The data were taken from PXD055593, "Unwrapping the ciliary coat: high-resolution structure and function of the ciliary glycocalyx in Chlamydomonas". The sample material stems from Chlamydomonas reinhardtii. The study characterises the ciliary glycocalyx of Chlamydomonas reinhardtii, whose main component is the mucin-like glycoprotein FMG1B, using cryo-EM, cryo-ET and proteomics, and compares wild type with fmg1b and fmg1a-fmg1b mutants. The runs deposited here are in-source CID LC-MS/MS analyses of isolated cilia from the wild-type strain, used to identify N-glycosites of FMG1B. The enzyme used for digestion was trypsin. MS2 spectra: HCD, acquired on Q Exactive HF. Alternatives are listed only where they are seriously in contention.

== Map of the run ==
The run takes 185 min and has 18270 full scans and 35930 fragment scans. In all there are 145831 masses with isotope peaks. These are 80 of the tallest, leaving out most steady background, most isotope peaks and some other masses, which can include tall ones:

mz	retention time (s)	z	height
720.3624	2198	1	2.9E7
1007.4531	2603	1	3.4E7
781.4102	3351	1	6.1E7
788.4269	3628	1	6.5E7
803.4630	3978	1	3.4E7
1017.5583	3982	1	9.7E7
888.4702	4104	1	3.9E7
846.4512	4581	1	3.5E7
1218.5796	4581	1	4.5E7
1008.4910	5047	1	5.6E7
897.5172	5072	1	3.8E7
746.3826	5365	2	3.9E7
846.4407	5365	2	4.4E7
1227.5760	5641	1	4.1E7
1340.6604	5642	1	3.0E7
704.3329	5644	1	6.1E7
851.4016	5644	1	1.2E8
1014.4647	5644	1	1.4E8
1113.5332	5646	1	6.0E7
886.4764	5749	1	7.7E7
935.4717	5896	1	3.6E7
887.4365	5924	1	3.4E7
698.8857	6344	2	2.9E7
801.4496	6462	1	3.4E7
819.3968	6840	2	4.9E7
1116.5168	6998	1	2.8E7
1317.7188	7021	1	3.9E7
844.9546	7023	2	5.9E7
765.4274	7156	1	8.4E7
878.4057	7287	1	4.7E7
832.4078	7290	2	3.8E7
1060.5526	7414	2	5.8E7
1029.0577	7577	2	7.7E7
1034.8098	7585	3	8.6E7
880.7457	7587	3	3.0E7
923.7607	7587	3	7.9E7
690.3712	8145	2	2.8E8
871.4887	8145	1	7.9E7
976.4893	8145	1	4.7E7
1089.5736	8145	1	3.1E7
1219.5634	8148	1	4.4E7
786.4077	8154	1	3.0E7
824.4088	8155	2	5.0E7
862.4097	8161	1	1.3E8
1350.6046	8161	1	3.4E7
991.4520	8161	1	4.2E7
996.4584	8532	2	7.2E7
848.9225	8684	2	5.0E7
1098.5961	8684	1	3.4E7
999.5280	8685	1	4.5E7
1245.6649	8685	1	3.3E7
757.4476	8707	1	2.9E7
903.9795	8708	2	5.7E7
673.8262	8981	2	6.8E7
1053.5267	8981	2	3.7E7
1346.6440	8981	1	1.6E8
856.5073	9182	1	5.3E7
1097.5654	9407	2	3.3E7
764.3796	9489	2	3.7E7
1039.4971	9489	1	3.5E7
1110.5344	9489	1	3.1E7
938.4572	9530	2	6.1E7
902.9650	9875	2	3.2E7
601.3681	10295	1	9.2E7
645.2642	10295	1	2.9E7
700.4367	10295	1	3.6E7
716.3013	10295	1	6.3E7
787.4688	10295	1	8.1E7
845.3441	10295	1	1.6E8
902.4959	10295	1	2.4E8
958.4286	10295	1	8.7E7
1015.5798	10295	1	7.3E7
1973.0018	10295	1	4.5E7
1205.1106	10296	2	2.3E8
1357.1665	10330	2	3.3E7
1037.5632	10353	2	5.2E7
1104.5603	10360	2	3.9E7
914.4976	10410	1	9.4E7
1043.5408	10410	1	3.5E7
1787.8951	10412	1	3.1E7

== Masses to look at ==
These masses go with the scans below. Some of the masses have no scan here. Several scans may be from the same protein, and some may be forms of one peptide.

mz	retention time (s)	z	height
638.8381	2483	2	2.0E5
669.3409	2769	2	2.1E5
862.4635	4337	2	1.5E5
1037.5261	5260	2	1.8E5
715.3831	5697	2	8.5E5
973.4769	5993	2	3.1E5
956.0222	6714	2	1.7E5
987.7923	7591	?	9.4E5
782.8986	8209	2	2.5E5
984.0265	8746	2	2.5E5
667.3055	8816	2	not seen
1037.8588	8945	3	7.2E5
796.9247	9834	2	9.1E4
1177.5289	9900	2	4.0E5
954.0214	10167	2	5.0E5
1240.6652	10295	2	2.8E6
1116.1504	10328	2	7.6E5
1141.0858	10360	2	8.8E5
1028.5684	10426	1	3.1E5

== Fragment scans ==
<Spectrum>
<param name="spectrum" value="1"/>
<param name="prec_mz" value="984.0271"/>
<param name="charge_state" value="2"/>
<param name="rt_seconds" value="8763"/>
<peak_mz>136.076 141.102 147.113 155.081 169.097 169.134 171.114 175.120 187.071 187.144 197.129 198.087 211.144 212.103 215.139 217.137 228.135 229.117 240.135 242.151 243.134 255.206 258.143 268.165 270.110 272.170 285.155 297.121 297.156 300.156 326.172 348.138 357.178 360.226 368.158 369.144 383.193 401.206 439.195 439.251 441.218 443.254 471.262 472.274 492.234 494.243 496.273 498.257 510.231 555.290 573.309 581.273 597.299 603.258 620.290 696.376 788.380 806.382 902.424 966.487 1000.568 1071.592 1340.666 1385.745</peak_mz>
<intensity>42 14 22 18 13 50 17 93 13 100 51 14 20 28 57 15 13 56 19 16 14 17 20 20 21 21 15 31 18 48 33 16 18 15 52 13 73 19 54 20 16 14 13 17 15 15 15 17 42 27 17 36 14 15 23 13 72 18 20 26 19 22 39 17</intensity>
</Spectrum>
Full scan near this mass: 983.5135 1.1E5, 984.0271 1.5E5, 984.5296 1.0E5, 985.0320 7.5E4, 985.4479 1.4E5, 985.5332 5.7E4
Peptide call: TILDAIPVEINPAQSEEK [0.90]
Ions assigned: 147.11: y1+ | 187.14: a2+ | 197.13: b2-H2O+ | 215.14: b2+ | 258.14: y2-H2O+ | 297.16: internal PAQ | 300.16: internal LDA | 326.17: internal PVE | 357.18: internal EIN | 443.25: b4+ | 492.23: y4+ | 496.27: b5-H2O+ | 603.26: y5-NH3+ | 620.29: y5+ | 788.38: y7+ | 902.42: y8+ | 1340.67: y12+

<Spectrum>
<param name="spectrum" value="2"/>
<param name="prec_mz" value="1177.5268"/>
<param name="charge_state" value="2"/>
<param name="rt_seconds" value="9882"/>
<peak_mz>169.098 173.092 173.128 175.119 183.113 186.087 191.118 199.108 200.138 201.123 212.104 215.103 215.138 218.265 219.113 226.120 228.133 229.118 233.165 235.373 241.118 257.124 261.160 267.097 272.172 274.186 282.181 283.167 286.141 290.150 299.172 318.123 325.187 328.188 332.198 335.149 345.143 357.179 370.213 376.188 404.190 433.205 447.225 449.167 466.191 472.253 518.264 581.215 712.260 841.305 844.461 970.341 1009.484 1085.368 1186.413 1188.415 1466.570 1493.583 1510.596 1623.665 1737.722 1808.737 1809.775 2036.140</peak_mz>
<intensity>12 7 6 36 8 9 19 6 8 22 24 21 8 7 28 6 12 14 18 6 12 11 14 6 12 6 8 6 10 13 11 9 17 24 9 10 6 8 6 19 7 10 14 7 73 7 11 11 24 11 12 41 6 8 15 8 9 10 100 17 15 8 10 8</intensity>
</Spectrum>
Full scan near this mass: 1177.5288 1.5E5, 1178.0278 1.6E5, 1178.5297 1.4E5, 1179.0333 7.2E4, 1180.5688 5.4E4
Peptide call: VDIFAANLPNLTDEEMDMC[Carbamidomethyl]R [0.99]
Ions assigned: 175.12: y1+ | 186.09: internal AN | 191.12: internal FA-CO | 200.14: internal NL-CO | 201.12: internal DI-CO | 212.10: internal PN | 215.10: b2+ | 215.14: internal LT | 219.11: internal FA | 228.13: internal NL | 229.12: internal DI | 233.17: internal IF-CO | 257.12: internal AAN | 261.16: internal IF | 290.15: internal FAA | 299.17: internal ANL | 318.12: y2-NH3+ | 325.19: internal NLP | 328.19: b3+ | 332.20: internal IFA | 335.15: y2+ | 376.19: internal DIF | 404.19: internal FAAN | 447.23: internal DIFA | 449.17: y3-NH3+ | 466.19: y3+ | 581.22: y4+ | 712.26: y5+ | 841.31: y6+ | 844.46: b8+ | 970.34: y7+ | 1085.37: y8+ | 1186.41: y9+ | 1493.58: y12-NH3+ | 1510.60: y12+ | 1623.67: y13+ | 1737.72: y14+ | 1808.74: y15+

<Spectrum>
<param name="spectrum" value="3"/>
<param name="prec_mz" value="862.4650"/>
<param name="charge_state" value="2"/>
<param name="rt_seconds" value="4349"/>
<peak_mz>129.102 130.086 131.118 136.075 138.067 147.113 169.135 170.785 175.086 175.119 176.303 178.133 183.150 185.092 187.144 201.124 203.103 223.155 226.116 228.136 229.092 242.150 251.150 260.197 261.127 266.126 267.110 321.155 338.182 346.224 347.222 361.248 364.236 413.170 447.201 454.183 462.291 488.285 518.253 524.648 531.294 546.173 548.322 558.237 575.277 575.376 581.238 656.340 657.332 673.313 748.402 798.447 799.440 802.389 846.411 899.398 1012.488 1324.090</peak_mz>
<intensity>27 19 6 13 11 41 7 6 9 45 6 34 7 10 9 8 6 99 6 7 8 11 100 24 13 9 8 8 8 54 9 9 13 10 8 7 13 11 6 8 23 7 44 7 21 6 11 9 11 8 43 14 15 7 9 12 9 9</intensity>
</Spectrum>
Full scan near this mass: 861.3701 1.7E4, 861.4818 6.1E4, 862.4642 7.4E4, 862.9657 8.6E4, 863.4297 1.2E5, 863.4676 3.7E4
Peptide call: HLLYEHQNNITTLK [0.99]
Ions assigned: 129.10: y1-H2O+ | 130.09: y1-NH3+ | 136.08: immonium Y | 147.11: y1+ | 185.09: internal TT-H2O | 203.10: internal TT | 223.16: a2+ | 228.14: internal NI | 229.09: internal NN | 251.15: b2+ | 260.20: y2+ | 266.13: internal HQ | 267.11: internal EH | 346.22: b3-H2O+ | 361.25: y3+ | 364.24: b3+ | 462.29: y4+ | 518.25: b8++ | 575.28: b9++ | 575.38: y5+ | 656.34: b5+

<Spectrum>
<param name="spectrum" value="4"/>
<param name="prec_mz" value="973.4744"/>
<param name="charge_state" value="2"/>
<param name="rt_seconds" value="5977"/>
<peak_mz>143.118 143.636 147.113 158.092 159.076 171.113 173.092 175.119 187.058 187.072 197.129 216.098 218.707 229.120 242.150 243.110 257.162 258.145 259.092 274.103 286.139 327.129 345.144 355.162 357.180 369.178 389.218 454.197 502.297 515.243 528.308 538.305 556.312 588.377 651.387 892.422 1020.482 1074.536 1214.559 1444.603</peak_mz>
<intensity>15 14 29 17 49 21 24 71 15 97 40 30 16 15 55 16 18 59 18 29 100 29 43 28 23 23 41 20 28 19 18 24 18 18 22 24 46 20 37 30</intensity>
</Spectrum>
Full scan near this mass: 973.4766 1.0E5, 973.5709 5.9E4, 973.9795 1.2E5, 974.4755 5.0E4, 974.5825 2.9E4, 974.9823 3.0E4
Peptide call: DAVATGDIEGASVEELNQK [0.90]
Ions assigned: 147.11: y1+ | 159.08: a2+ | 187.07: b2+ | 216.10: internal GAS | 242.15: internal AVA | 257.16: y2-H2O+ | 258.15: a3+ | 274.10: internal TGD | 286.14: b3+ | 357.18: b4+ | 389.22: y3+ | 502.30: y4+ | 515.24: b6+ | 1074.54: y10+

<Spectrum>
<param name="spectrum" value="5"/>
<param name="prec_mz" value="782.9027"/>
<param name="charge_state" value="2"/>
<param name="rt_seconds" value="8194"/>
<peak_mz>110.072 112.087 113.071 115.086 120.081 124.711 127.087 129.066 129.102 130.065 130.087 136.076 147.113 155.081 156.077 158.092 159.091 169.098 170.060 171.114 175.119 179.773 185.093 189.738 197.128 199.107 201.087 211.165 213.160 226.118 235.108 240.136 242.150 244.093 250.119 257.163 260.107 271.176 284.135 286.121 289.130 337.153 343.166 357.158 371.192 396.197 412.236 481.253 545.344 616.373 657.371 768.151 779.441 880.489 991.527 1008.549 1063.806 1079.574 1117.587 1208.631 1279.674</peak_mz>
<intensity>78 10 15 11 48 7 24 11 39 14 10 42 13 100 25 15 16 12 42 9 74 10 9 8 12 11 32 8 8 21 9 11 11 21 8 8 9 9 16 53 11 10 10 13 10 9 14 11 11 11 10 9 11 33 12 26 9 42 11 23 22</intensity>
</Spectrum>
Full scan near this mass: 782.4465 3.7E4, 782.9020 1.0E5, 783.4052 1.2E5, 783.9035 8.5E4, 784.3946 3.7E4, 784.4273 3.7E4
Peptide call: PGMAEAQTYASAVLR [0.99]
Ions assigned: 112.09: immonium R-NH3 | 127.09: a2+ | 136.08: immonium Y | 155.08: b2+ | 158.09: y1-NH3+ | 171.11: internal AV | 175.12: y1+ | 201.09: internal AE | 213.16: internal VL | 235.11: internal YA | 260.11: internal GMA | 271.18: y2-NH3+ | 286.12: b3+ | 357.16: b4+ | 545.34: y5+ | 616.37: y6+ | 779.44: y7+ | 880.49: y8+ | 991.53: y9-NH3+ | 1008.55: y9+ | 1079.57: y10+ | 1208.63: y11+ | 1279.67: y12+

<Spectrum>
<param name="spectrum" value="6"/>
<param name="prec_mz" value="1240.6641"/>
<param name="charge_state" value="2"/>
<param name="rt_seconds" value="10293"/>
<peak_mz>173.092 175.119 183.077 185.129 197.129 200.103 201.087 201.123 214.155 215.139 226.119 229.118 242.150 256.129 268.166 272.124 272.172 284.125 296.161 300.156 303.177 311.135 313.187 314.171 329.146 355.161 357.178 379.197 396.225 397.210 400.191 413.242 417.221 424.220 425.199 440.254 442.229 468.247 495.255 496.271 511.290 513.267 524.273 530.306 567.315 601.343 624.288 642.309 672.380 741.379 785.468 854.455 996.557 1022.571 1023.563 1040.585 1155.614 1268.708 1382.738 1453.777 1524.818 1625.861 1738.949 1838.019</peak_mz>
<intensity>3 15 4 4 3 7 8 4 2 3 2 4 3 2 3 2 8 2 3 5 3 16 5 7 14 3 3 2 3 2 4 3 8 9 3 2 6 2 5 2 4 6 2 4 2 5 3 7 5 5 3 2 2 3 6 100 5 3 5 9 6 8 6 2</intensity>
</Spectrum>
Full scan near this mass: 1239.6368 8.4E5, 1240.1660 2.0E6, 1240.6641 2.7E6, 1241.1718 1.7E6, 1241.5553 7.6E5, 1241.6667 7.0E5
Peptide call: EAQLAEVLTAANLDPGTLAAINQR as its M+1 isotope [0.99]
Ions assigned: 173.09: a2+ | 175.12: y1+ | 183.08: b2-H2O+ | 185.13: internal LA | 197.13: internal LT-H2O | 200.10: internal AQ | 201.09: b2+ | 201.12: internal EV-CO | 214.16: internal QL-CO | 215.14: internal LT | 229.12: internal EV | 242.15: internal QL | 256.13: internal PGT | 296.16: internal LAE-H2O | 300.16: internal AEV | 303.18: y2+ | 311.14: b3-H2O+ | 313.19: internal AQL | 314.17: internal LAE | 329.15: b3+ | 400.19: y3-NH3+ | 413.24: internal LAEV | 417.22: y3+ | 424.22: b4-H2O+ | 425.20: b4-NH3+ | 440.25: internal PGTLA | 442.23: b4+ | 495.26: b5-H2O+ | 511.29: internal PGTLAA | 513.27: b5+ | 530.31: y4+ | 601.34: y5+ | 642.31: b6+ | 672.38: y6+ | 741.38: b7+ | 785.47: y7+ | 854.46: b8+ | 1022.57: y10-H2O+ | 1023.56: y10-NH3+ | 1040.59: y10+ | 1155.61: y11+ | 1268.71: y12+ | 1382.74: y13+ | 1453.78: y14+ | 1524.82: y15+ | 1625.86: y16+ | 1738.95: y17+ | 1838.02: y18+

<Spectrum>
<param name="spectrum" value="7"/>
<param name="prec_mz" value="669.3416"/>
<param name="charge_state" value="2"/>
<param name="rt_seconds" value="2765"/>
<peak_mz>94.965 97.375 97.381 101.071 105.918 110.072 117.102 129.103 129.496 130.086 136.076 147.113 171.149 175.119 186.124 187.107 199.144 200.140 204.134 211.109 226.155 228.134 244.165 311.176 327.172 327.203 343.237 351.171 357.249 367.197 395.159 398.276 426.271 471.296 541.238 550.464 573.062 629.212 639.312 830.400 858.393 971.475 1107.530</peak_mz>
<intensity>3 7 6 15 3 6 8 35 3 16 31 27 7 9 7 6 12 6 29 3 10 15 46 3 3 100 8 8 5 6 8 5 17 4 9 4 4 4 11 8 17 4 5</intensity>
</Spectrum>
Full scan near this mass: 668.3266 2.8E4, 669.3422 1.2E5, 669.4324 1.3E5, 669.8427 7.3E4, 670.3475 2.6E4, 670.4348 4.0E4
Peptide call: VQTERDELYGK [0.90]
Ions assigned: 101.07: immonium Q | 129.10: y1-H2O+ | 130.09: y1-NH3+ | 136.08: immonium Y | 147.11: y1+ | 186.12: y2-H2O+ | 187.11: y2-NH3+ | 200.14: a2+ | 204.13: y2+ | 211.11: b2-NH3+ | 228.13: b2+ | 367.20: y3+ | 830.40: a7+ | 858.39: b7+ | 971.48: b8+

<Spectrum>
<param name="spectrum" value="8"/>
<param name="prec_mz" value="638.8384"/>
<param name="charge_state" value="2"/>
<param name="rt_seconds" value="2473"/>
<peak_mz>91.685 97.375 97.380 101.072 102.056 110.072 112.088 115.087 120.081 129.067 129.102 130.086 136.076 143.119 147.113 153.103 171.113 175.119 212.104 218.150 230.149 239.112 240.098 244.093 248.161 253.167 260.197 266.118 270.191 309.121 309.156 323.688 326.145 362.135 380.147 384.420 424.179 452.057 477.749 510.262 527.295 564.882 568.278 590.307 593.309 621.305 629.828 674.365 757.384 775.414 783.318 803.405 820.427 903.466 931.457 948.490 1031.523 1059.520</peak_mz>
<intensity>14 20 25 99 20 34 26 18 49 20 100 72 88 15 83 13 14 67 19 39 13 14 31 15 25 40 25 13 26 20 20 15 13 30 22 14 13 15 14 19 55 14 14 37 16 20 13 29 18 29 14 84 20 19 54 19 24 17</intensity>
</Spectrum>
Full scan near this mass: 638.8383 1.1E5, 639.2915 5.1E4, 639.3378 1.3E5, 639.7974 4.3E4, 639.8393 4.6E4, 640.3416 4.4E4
Peptide call: LRQEFEQQAK [0.99]
Ions assigned: 101.07: immonium Q | 102.06: immonium E | 112.09: immonium R-NH3 | 120.08: immonium F | 129.10: y1-H2O+ | 130.09: y1-NH3+ | 147.11: y1+ | 218.15: y2+ | 253.17: b2-NH3+ | 270.19: b2+ | 510.26: b4-NH3+ | 527.30: b4+ | 629.83: precursor-H2O++ | 674.37: b5+ | 775.41: a6+ | 803.41: b6+ | 903.47: a7+ | 931.46: b7+ | 1031.52: a8+ | 1059.52: b8+

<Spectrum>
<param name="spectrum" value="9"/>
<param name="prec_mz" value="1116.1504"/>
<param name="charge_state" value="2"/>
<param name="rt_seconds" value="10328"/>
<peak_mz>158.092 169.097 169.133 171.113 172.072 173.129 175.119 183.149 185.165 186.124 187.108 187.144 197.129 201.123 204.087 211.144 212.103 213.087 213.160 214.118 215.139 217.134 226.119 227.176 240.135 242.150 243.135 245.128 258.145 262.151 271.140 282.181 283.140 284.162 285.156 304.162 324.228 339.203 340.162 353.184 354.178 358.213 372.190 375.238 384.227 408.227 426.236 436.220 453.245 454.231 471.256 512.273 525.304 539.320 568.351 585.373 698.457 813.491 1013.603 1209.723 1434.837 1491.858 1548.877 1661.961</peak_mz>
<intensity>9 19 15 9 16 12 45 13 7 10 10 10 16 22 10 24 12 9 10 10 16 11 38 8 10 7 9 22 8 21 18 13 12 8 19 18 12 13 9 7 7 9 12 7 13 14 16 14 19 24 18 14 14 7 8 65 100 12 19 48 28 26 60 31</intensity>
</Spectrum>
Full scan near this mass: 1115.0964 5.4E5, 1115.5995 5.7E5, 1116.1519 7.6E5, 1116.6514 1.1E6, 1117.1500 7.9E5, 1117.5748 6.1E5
Peptide call: VSLGNVLGGPQPVSLDIPLISR [0.99]
Ions assigned: 158.09: y1-NH3+ | 169.10: b2-H2O+ | 169.13: internal PV-CO | 171.11: internal LG | 172.07: internal GN | 173.13: internal SL-CO | 175.12: y1+ | 183.15: internal IP-CO | 185.17: internal VL-CO | 186.12: internal NV-CO | 187.11: b2+ | 197.13: internal PV | 201.12: internal SL | 211.14: internal IP | 212.10: internal GGP | 213.16: internal VL | 214.12: internal NV | 226.12: internal PQ | 227.18: internal LI | 240.14: internal SLG-H2O | 245.13: y2-NH3+ | 258.15: internal SLG | 262.15: y2+ | 271.14: internal GNV | 282.18: b3-H2O+ | 283.14: internal GPQ | 284.16: internal PVS | 285.16: internal LGN | 324.23: internal IPL | 339.20: b4-H2O+ | 340.16: internal GGPQ | 358.21: y3-NH3+ | 372.19: internal SLGN | 375.24: y3+ | 384.23: internal LGNV | 453.25: b5-H2O+ | 454.23: b5-NH3+ | 471.26: b5+ | 512.27: internal PVSLD | 568.35: y5-NH3+ | 585.37: y5+ | 698.46: y6+ | 813.49: y7+ | 1013.60: y9+ | 1209.72: y11+ | 1434.84: y13+ | 1491.86: y14+ | 1548.88: y15+ | 1661.96: y16+

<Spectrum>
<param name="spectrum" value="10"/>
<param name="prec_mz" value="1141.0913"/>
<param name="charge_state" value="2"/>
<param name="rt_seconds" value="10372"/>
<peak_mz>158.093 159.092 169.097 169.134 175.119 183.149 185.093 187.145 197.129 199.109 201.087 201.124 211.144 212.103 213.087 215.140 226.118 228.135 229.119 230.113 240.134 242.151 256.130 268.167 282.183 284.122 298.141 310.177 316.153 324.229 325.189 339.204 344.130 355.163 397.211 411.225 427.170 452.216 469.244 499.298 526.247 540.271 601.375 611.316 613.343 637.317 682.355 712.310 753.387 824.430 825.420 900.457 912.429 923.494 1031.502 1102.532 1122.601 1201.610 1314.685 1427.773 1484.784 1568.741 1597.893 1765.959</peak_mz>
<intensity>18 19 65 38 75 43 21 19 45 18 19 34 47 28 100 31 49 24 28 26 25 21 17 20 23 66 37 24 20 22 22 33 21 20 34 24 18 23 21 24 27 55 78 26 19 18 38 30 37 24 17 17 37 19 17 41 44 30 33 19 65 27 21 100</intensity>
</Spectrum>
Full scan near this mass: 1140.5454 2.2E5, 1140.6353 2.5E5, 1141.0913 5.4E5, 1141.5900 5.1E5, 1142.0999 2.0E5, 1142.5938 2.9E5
Peptide call: APDMTPALGILVAMTGENPVQR [0.99]
Ions assigned: 158.09: y1-NH3+ | 169.10: b2+ | 175.12: y1+ | 242.15: internal ALG | 256.13: a3+ | 282.18: internal PAL | 284.12: b3+ | 325.19: internal PVQ | 339.20: internal PALG | 344.13: internal PDM | 499.30: y4+ | 613.34: y5+ | 900.46: y8+ | 1031.50: y9+ | 1102.53: y10+ | 1201.61: y11+ | 1314.69: y12+ | 1427.77: y13+ | 1484.78: y14+ | 1597.89: y15+ | 1765.96: y17+

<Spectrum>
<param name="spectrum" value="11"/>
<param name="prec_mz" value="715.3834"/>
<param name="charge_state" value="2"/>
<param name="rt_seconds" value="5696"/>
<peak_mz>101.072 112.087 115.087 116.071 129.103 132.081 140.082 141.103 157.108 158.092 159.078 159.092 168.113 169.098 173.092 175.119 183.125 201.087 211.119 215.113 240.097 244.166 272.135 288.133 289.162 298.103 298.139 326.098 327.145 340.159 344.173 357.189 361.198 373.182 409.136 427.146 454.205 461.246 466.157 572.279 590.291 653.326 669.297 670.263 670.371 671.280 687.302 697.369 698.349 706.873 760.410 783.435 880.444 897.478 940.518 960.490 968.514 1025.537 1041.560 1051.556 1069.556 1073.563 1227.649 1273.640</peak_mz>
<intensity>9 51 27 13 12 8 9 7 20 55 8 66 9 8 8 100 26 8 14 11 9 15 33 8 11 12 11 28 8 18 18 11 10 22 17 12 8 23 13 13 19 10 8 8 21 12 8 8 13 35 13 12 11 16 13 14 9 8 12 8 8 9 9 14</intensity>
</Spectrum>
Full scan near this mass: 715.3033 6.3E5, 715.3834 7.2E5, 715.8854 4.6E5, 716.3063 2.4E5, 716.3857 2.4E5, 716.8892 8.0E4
Peptide call: RAEIAELNATWR [0.99]
Ions assigned: 112.09: immonium R-NH3 | 157.11: y1-H2O+ | 158.09: y1-NH3+ | 159.09: immonium W | 173.09: internal AT | 175.12: y1+ | 201.09: internal AE | 211.12: b2-NH3+ | 288.13: internal TW | 340.16: b3-NH3+ | 344.17: y2-NH3+ | 357.19: b3+ | 361.20: y2+ | 653.33: b6-NH3+ | 706.87: precursor-NH3++ | 760.41: y6+ | 783.44: b7+ | 880.44: b8-NH3+ | 897.48: b8+ | 940.52: a9+ | 960.49: y8+ | 968.51: b9+ | 1051.56: b10-H2O+ | 1069.56: b10+

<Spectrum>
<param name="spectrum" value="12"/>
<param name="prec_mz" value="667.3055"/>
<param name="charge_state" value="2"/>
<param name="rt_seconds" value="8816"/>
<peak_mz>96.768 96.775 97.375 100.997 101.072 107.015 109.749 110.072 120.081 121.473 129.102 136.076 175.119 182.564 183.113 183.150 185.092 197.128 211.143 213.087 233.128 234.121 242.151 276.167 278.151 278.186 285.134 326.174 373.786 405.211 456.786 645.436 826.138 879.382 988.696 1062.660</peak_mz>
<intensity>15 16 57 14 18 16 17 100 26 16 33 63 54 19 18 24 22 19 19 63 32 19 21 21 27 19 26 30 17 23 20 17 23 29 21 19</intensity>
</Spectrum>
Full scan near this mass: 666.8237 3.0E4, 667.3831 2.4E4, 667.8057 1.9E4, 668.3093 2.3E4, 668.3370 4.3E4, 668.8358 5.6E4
Peptide call: PDLELMDDETR [0.99]
Ions assigned: 175.12: y1+ | 185.09: a2+ | 213.09: b2+ | 276.17: y2+ | 326.17: b3+ | 405.21: y3+ | 879.38: y7+

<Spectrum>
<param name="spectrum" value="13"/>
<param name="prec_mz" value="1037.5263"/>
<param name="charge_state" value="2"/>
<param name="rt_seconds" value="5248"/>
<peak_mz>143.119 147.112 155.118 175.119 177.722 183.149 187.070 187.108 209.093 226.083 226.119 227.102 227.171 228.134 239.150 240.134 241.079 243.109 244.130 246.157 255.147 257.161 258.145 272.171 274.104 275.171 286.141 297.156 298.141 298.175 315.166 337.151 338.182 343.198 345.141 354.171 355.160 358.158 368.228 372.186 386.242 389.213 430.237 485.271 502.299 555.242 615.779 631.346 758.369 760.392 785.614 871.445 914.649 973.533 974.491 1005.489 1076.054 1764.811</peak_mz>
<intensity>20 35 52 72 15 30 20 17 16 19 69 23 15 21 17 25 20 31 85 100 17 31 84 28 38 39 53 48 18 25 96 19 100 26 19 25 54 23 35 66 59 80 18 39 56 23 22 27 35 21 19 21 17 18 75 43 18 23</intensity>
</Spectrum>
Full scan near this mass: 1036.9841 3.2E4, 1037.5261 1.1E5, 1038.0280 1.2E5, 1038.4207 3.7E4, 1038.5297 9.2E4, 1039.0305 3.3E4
Relative to scan 4, this peptide measures about 128.10 Da heavier. Recurring here: scan 4's y1+, y3+ and y4+. Shifted by that mass: that scan's b2+ to 315.17 (b3+ here), b4+ to 485.27 (b5+ here).
Peptide call: KDAVATGDIEGASVEELNQK [0.95]
Ions assigned: 147.11: y1+ | 226.12: b2-H2O+ | 227.10: b2-NH3+ | 244.13: b2+ | 257.16: y2-H2O+ | 258.15: y2-NH3+ | 274.10: internal TGD | 275.17: y2+ | 286.14: internal DAV | 297.16: b3-H2O+ | 298.14: b3-NH3+ | 315.17: b3+ | 343.20: internal AVAT | 345.14: internal ATGD | 358.16: internal DIE | 372.19: y3-NH3+ | 389.21: y3+ | 485.27: b5+ | 502.30: y4+ | 631.35: y5+ | 758.37: b8+ | 760.39: y6+ | 871.45: b9+

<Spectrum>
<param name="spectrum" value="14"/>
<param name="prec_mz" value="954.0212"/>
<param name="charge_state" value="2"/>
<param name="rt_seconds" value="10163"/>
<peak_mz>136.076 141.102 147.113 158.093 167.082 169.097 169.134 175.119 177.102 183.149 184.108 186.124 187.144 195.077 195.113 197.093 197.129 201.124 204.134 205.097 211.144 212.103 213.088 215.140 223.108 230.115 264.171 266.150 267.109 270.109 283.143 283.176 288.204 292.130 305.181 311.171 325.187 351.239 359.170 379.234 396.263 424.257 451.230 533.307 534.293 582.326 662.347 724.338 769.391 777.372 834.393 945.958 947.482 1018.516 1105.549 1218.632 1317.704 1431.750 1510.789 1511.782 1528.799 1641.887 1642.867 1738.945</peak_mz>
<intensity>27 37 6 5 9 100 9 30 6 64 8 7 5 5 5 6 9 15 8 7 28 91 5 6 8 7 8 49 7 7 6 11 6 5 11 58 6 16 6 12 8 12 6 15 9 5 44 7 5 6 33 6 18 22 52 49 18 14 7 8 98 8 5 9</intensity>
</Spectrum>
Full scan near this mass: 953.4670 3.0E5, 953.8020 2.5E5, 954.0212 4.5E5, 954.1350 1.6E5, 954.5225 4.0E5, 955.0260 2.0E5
Peptide call: PAPLPNVLSALGDESASLR [0.99]
Ions assigned: 141.10: a2+ | 158.09: y1-NH3+ | 169.10: b2+ | 175.12: y1+ | 183.15: internal PL-CO | 184.11: internal PN-CO | 201.12: internal LS | 211.14: internal PL | 212.10: internal PN | 266.15: b3+ | 288.20: y2+ | 311.17: internal PNV | 325.19: internal LPN | 351.24: a4+ | 379.23: b4+ | 424.26: internal LPNV | 533.31: y5+ | 582.33: internal PNVLSA | 662.35: y6+ | 777.37: y7+ | 834.39: y8+ | 947.48: y9+ | 1018.52: y10+ | 1105.55: y11+ | 1218.63: y12+ | 1317.70: y13+ | 1431.75: y14+ | 1510.79: y15-H2O+ | 1511.78: y15-NH3+ | 1528.80: y15+ | 1641.89: y16+ | 1738.95: y17+

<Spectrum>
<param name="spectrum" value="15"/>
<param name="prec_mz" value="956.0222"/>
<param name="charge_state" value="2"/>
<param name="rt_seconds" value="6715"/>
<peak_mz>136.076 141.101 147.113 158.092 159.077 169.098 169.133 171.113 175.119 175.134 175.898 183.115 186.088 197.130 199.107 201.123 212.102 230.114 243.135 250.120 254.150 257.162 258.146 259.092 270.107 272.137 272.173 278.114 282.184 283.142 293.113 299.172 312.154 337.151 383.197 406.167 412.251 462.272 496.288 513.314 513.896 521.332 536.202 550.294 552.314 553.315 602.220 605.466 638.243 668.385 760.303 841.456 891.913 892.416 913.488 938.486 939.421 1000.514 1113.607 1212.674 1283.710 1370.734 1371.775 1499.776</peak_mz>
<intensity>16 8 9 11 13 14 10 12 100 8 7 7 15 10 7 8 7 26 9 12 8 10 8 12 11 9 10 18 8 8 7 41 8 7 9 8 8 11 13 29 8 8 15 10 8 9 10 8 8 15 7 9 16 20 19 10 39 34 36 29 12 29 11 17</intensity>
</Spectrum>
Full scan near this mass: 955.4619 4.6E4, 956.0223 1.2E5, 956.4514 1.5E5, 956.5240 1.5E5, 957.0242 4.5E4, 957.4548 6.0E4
Peptide call: LGQLESAVLSGNQTPVAAR [0.99]
Ions assigned: 158.09: y1-NH3+ | 159.08: internal SA | 169.13: internal PV-CO | 171.11: b2+ | 175.12: y1+ | 183.12: internal LS-H2O | 186.09: internal GQ | 197.13: internal PV | 199.11: internal TP | 201.12: internal LS | 212.10: internal QT-H2O | 230.11: internal QT | 243.14: internal LE | 258.15: internal SAV | 299.17: b3+ | 412.25: b4+ | 496.29: y5-NH3+ | 513.31: y5+ | 913.49: y9+ | 1000.51: y10+ | 1113.61: y11+ | 1212.67: y12+ | 1283.71: y13+ | 1370.73: y14+ | 1499.78: y15+

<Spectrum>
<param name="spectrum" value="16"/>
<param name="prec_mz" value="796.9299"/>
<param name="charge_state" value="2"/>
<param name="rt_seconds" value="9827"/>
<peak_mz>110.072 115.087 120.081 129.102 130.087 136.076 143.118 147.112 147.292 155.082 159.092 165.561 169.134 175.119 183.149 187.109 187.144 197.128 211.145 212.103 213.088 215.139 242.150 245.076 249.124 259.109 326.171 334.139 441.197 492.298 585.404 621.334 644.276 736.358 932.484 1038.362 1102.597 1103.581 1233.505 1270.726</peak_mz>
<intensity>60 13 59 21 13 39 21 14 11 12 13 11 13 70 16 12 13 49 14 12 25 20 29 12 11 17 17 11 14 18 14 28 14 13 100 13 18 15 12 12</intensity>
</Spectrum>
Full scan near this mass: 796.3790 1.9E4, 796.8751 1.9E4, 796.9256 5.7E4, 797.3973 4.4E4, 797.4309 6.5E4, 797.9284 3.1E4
Peptide call: LTEFGIPVDELGFR [0.99]
Ions assigned: 120.08: immonium F | 175.12: y1+ | 183.15: internal IP-CO | 187.14: a2+ | 197.13: b2-H2O+ | 211.15: internal IP | 215.14: b2+ | 245.08: internal DE | 326.17: b3-H2O+ | 334.14: internal EFG | 441.20: internal PVDE | 492.30: y4+ | 621.33: y5+ | 736.36: y6+ | 932.48: y8+ | 1102.60: y10+

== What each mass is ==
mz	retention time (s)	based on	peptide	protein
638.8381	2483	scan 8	LRQEFEQQAK	DRC4
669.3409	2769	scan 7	VQTERDELYGK	DRC4
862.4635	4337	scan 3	HLLYEHQNNITTLK	DRC4
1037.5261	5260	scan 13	KDAVATGDIEGASVEELNQK	DRC4
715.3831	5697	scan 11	RAEIAELNATWR	CFAP53
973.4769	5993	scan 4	DAVATGDIEGASVEELNQK	DRC4
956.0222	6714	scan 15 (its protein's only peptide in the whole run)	LGQLESAVLSGNQTPVAAR	Kinesin motor domain-containing protein (A0A2K3CNE1) (rests on one peptide)
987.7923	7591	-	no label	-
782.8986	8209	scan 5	PGMAEAQTYASAVLR	Uncharacterized protein (A0A2K3CVY4)
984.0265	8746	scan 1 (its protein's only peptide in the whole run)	TILDAIPVEINPAQSEEK	Choline transporter-like protein (A0A2K3E635) (rests on one peptide)
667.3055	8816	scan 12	PDLELMDDETR	Uncharacterized protein (A0A2K3CVY4)
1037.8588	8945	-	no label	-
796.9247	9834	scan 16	LTEFGIPVDELGFR	DRC4
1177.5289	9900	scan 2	VDIFAANLPNLTDEEMDMC[Carbamidomethyl]R	Dynein 18 kDa light chain, flagellar outer arm (Q39584)
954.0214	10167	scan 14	PAPLPNVLSALGDESASLR	Uncharacterized protein (A0A2K3CVY4)
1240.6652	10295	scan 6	EAQLAEVLTAANLDPGTLAAINQR as its M+1 isotope	DRC4
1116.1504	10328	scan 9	VSLGNVLGGPQPVSLDIPLISR	Uncharacterized protein (A8IPQ9)
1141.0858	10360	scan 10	APDMTPALGILVAMTGENPVQR	Uncharacterized protein (A0A2K3CVY4)
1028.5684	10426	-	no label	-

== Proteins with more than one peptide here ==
- Scans 3, 4, 6, 7, 8, 13 and 16: 7 peptides of Dynein regulatory complex subunit 4 (DRC4, Q7XJ96). These scans cover residues 14-33, 103-116, 173-182, 337-347, 381-404 and 441-454 of its 471 residues.
- Scans 5, 10, 12 and 14: 4 peptides of Uncharacterized protein (CHLRE_16g680342v5, A0A2K3CVY4). These scans cover residues 106-127, 135-153, 381-391 and 457-471 of its 585 residues.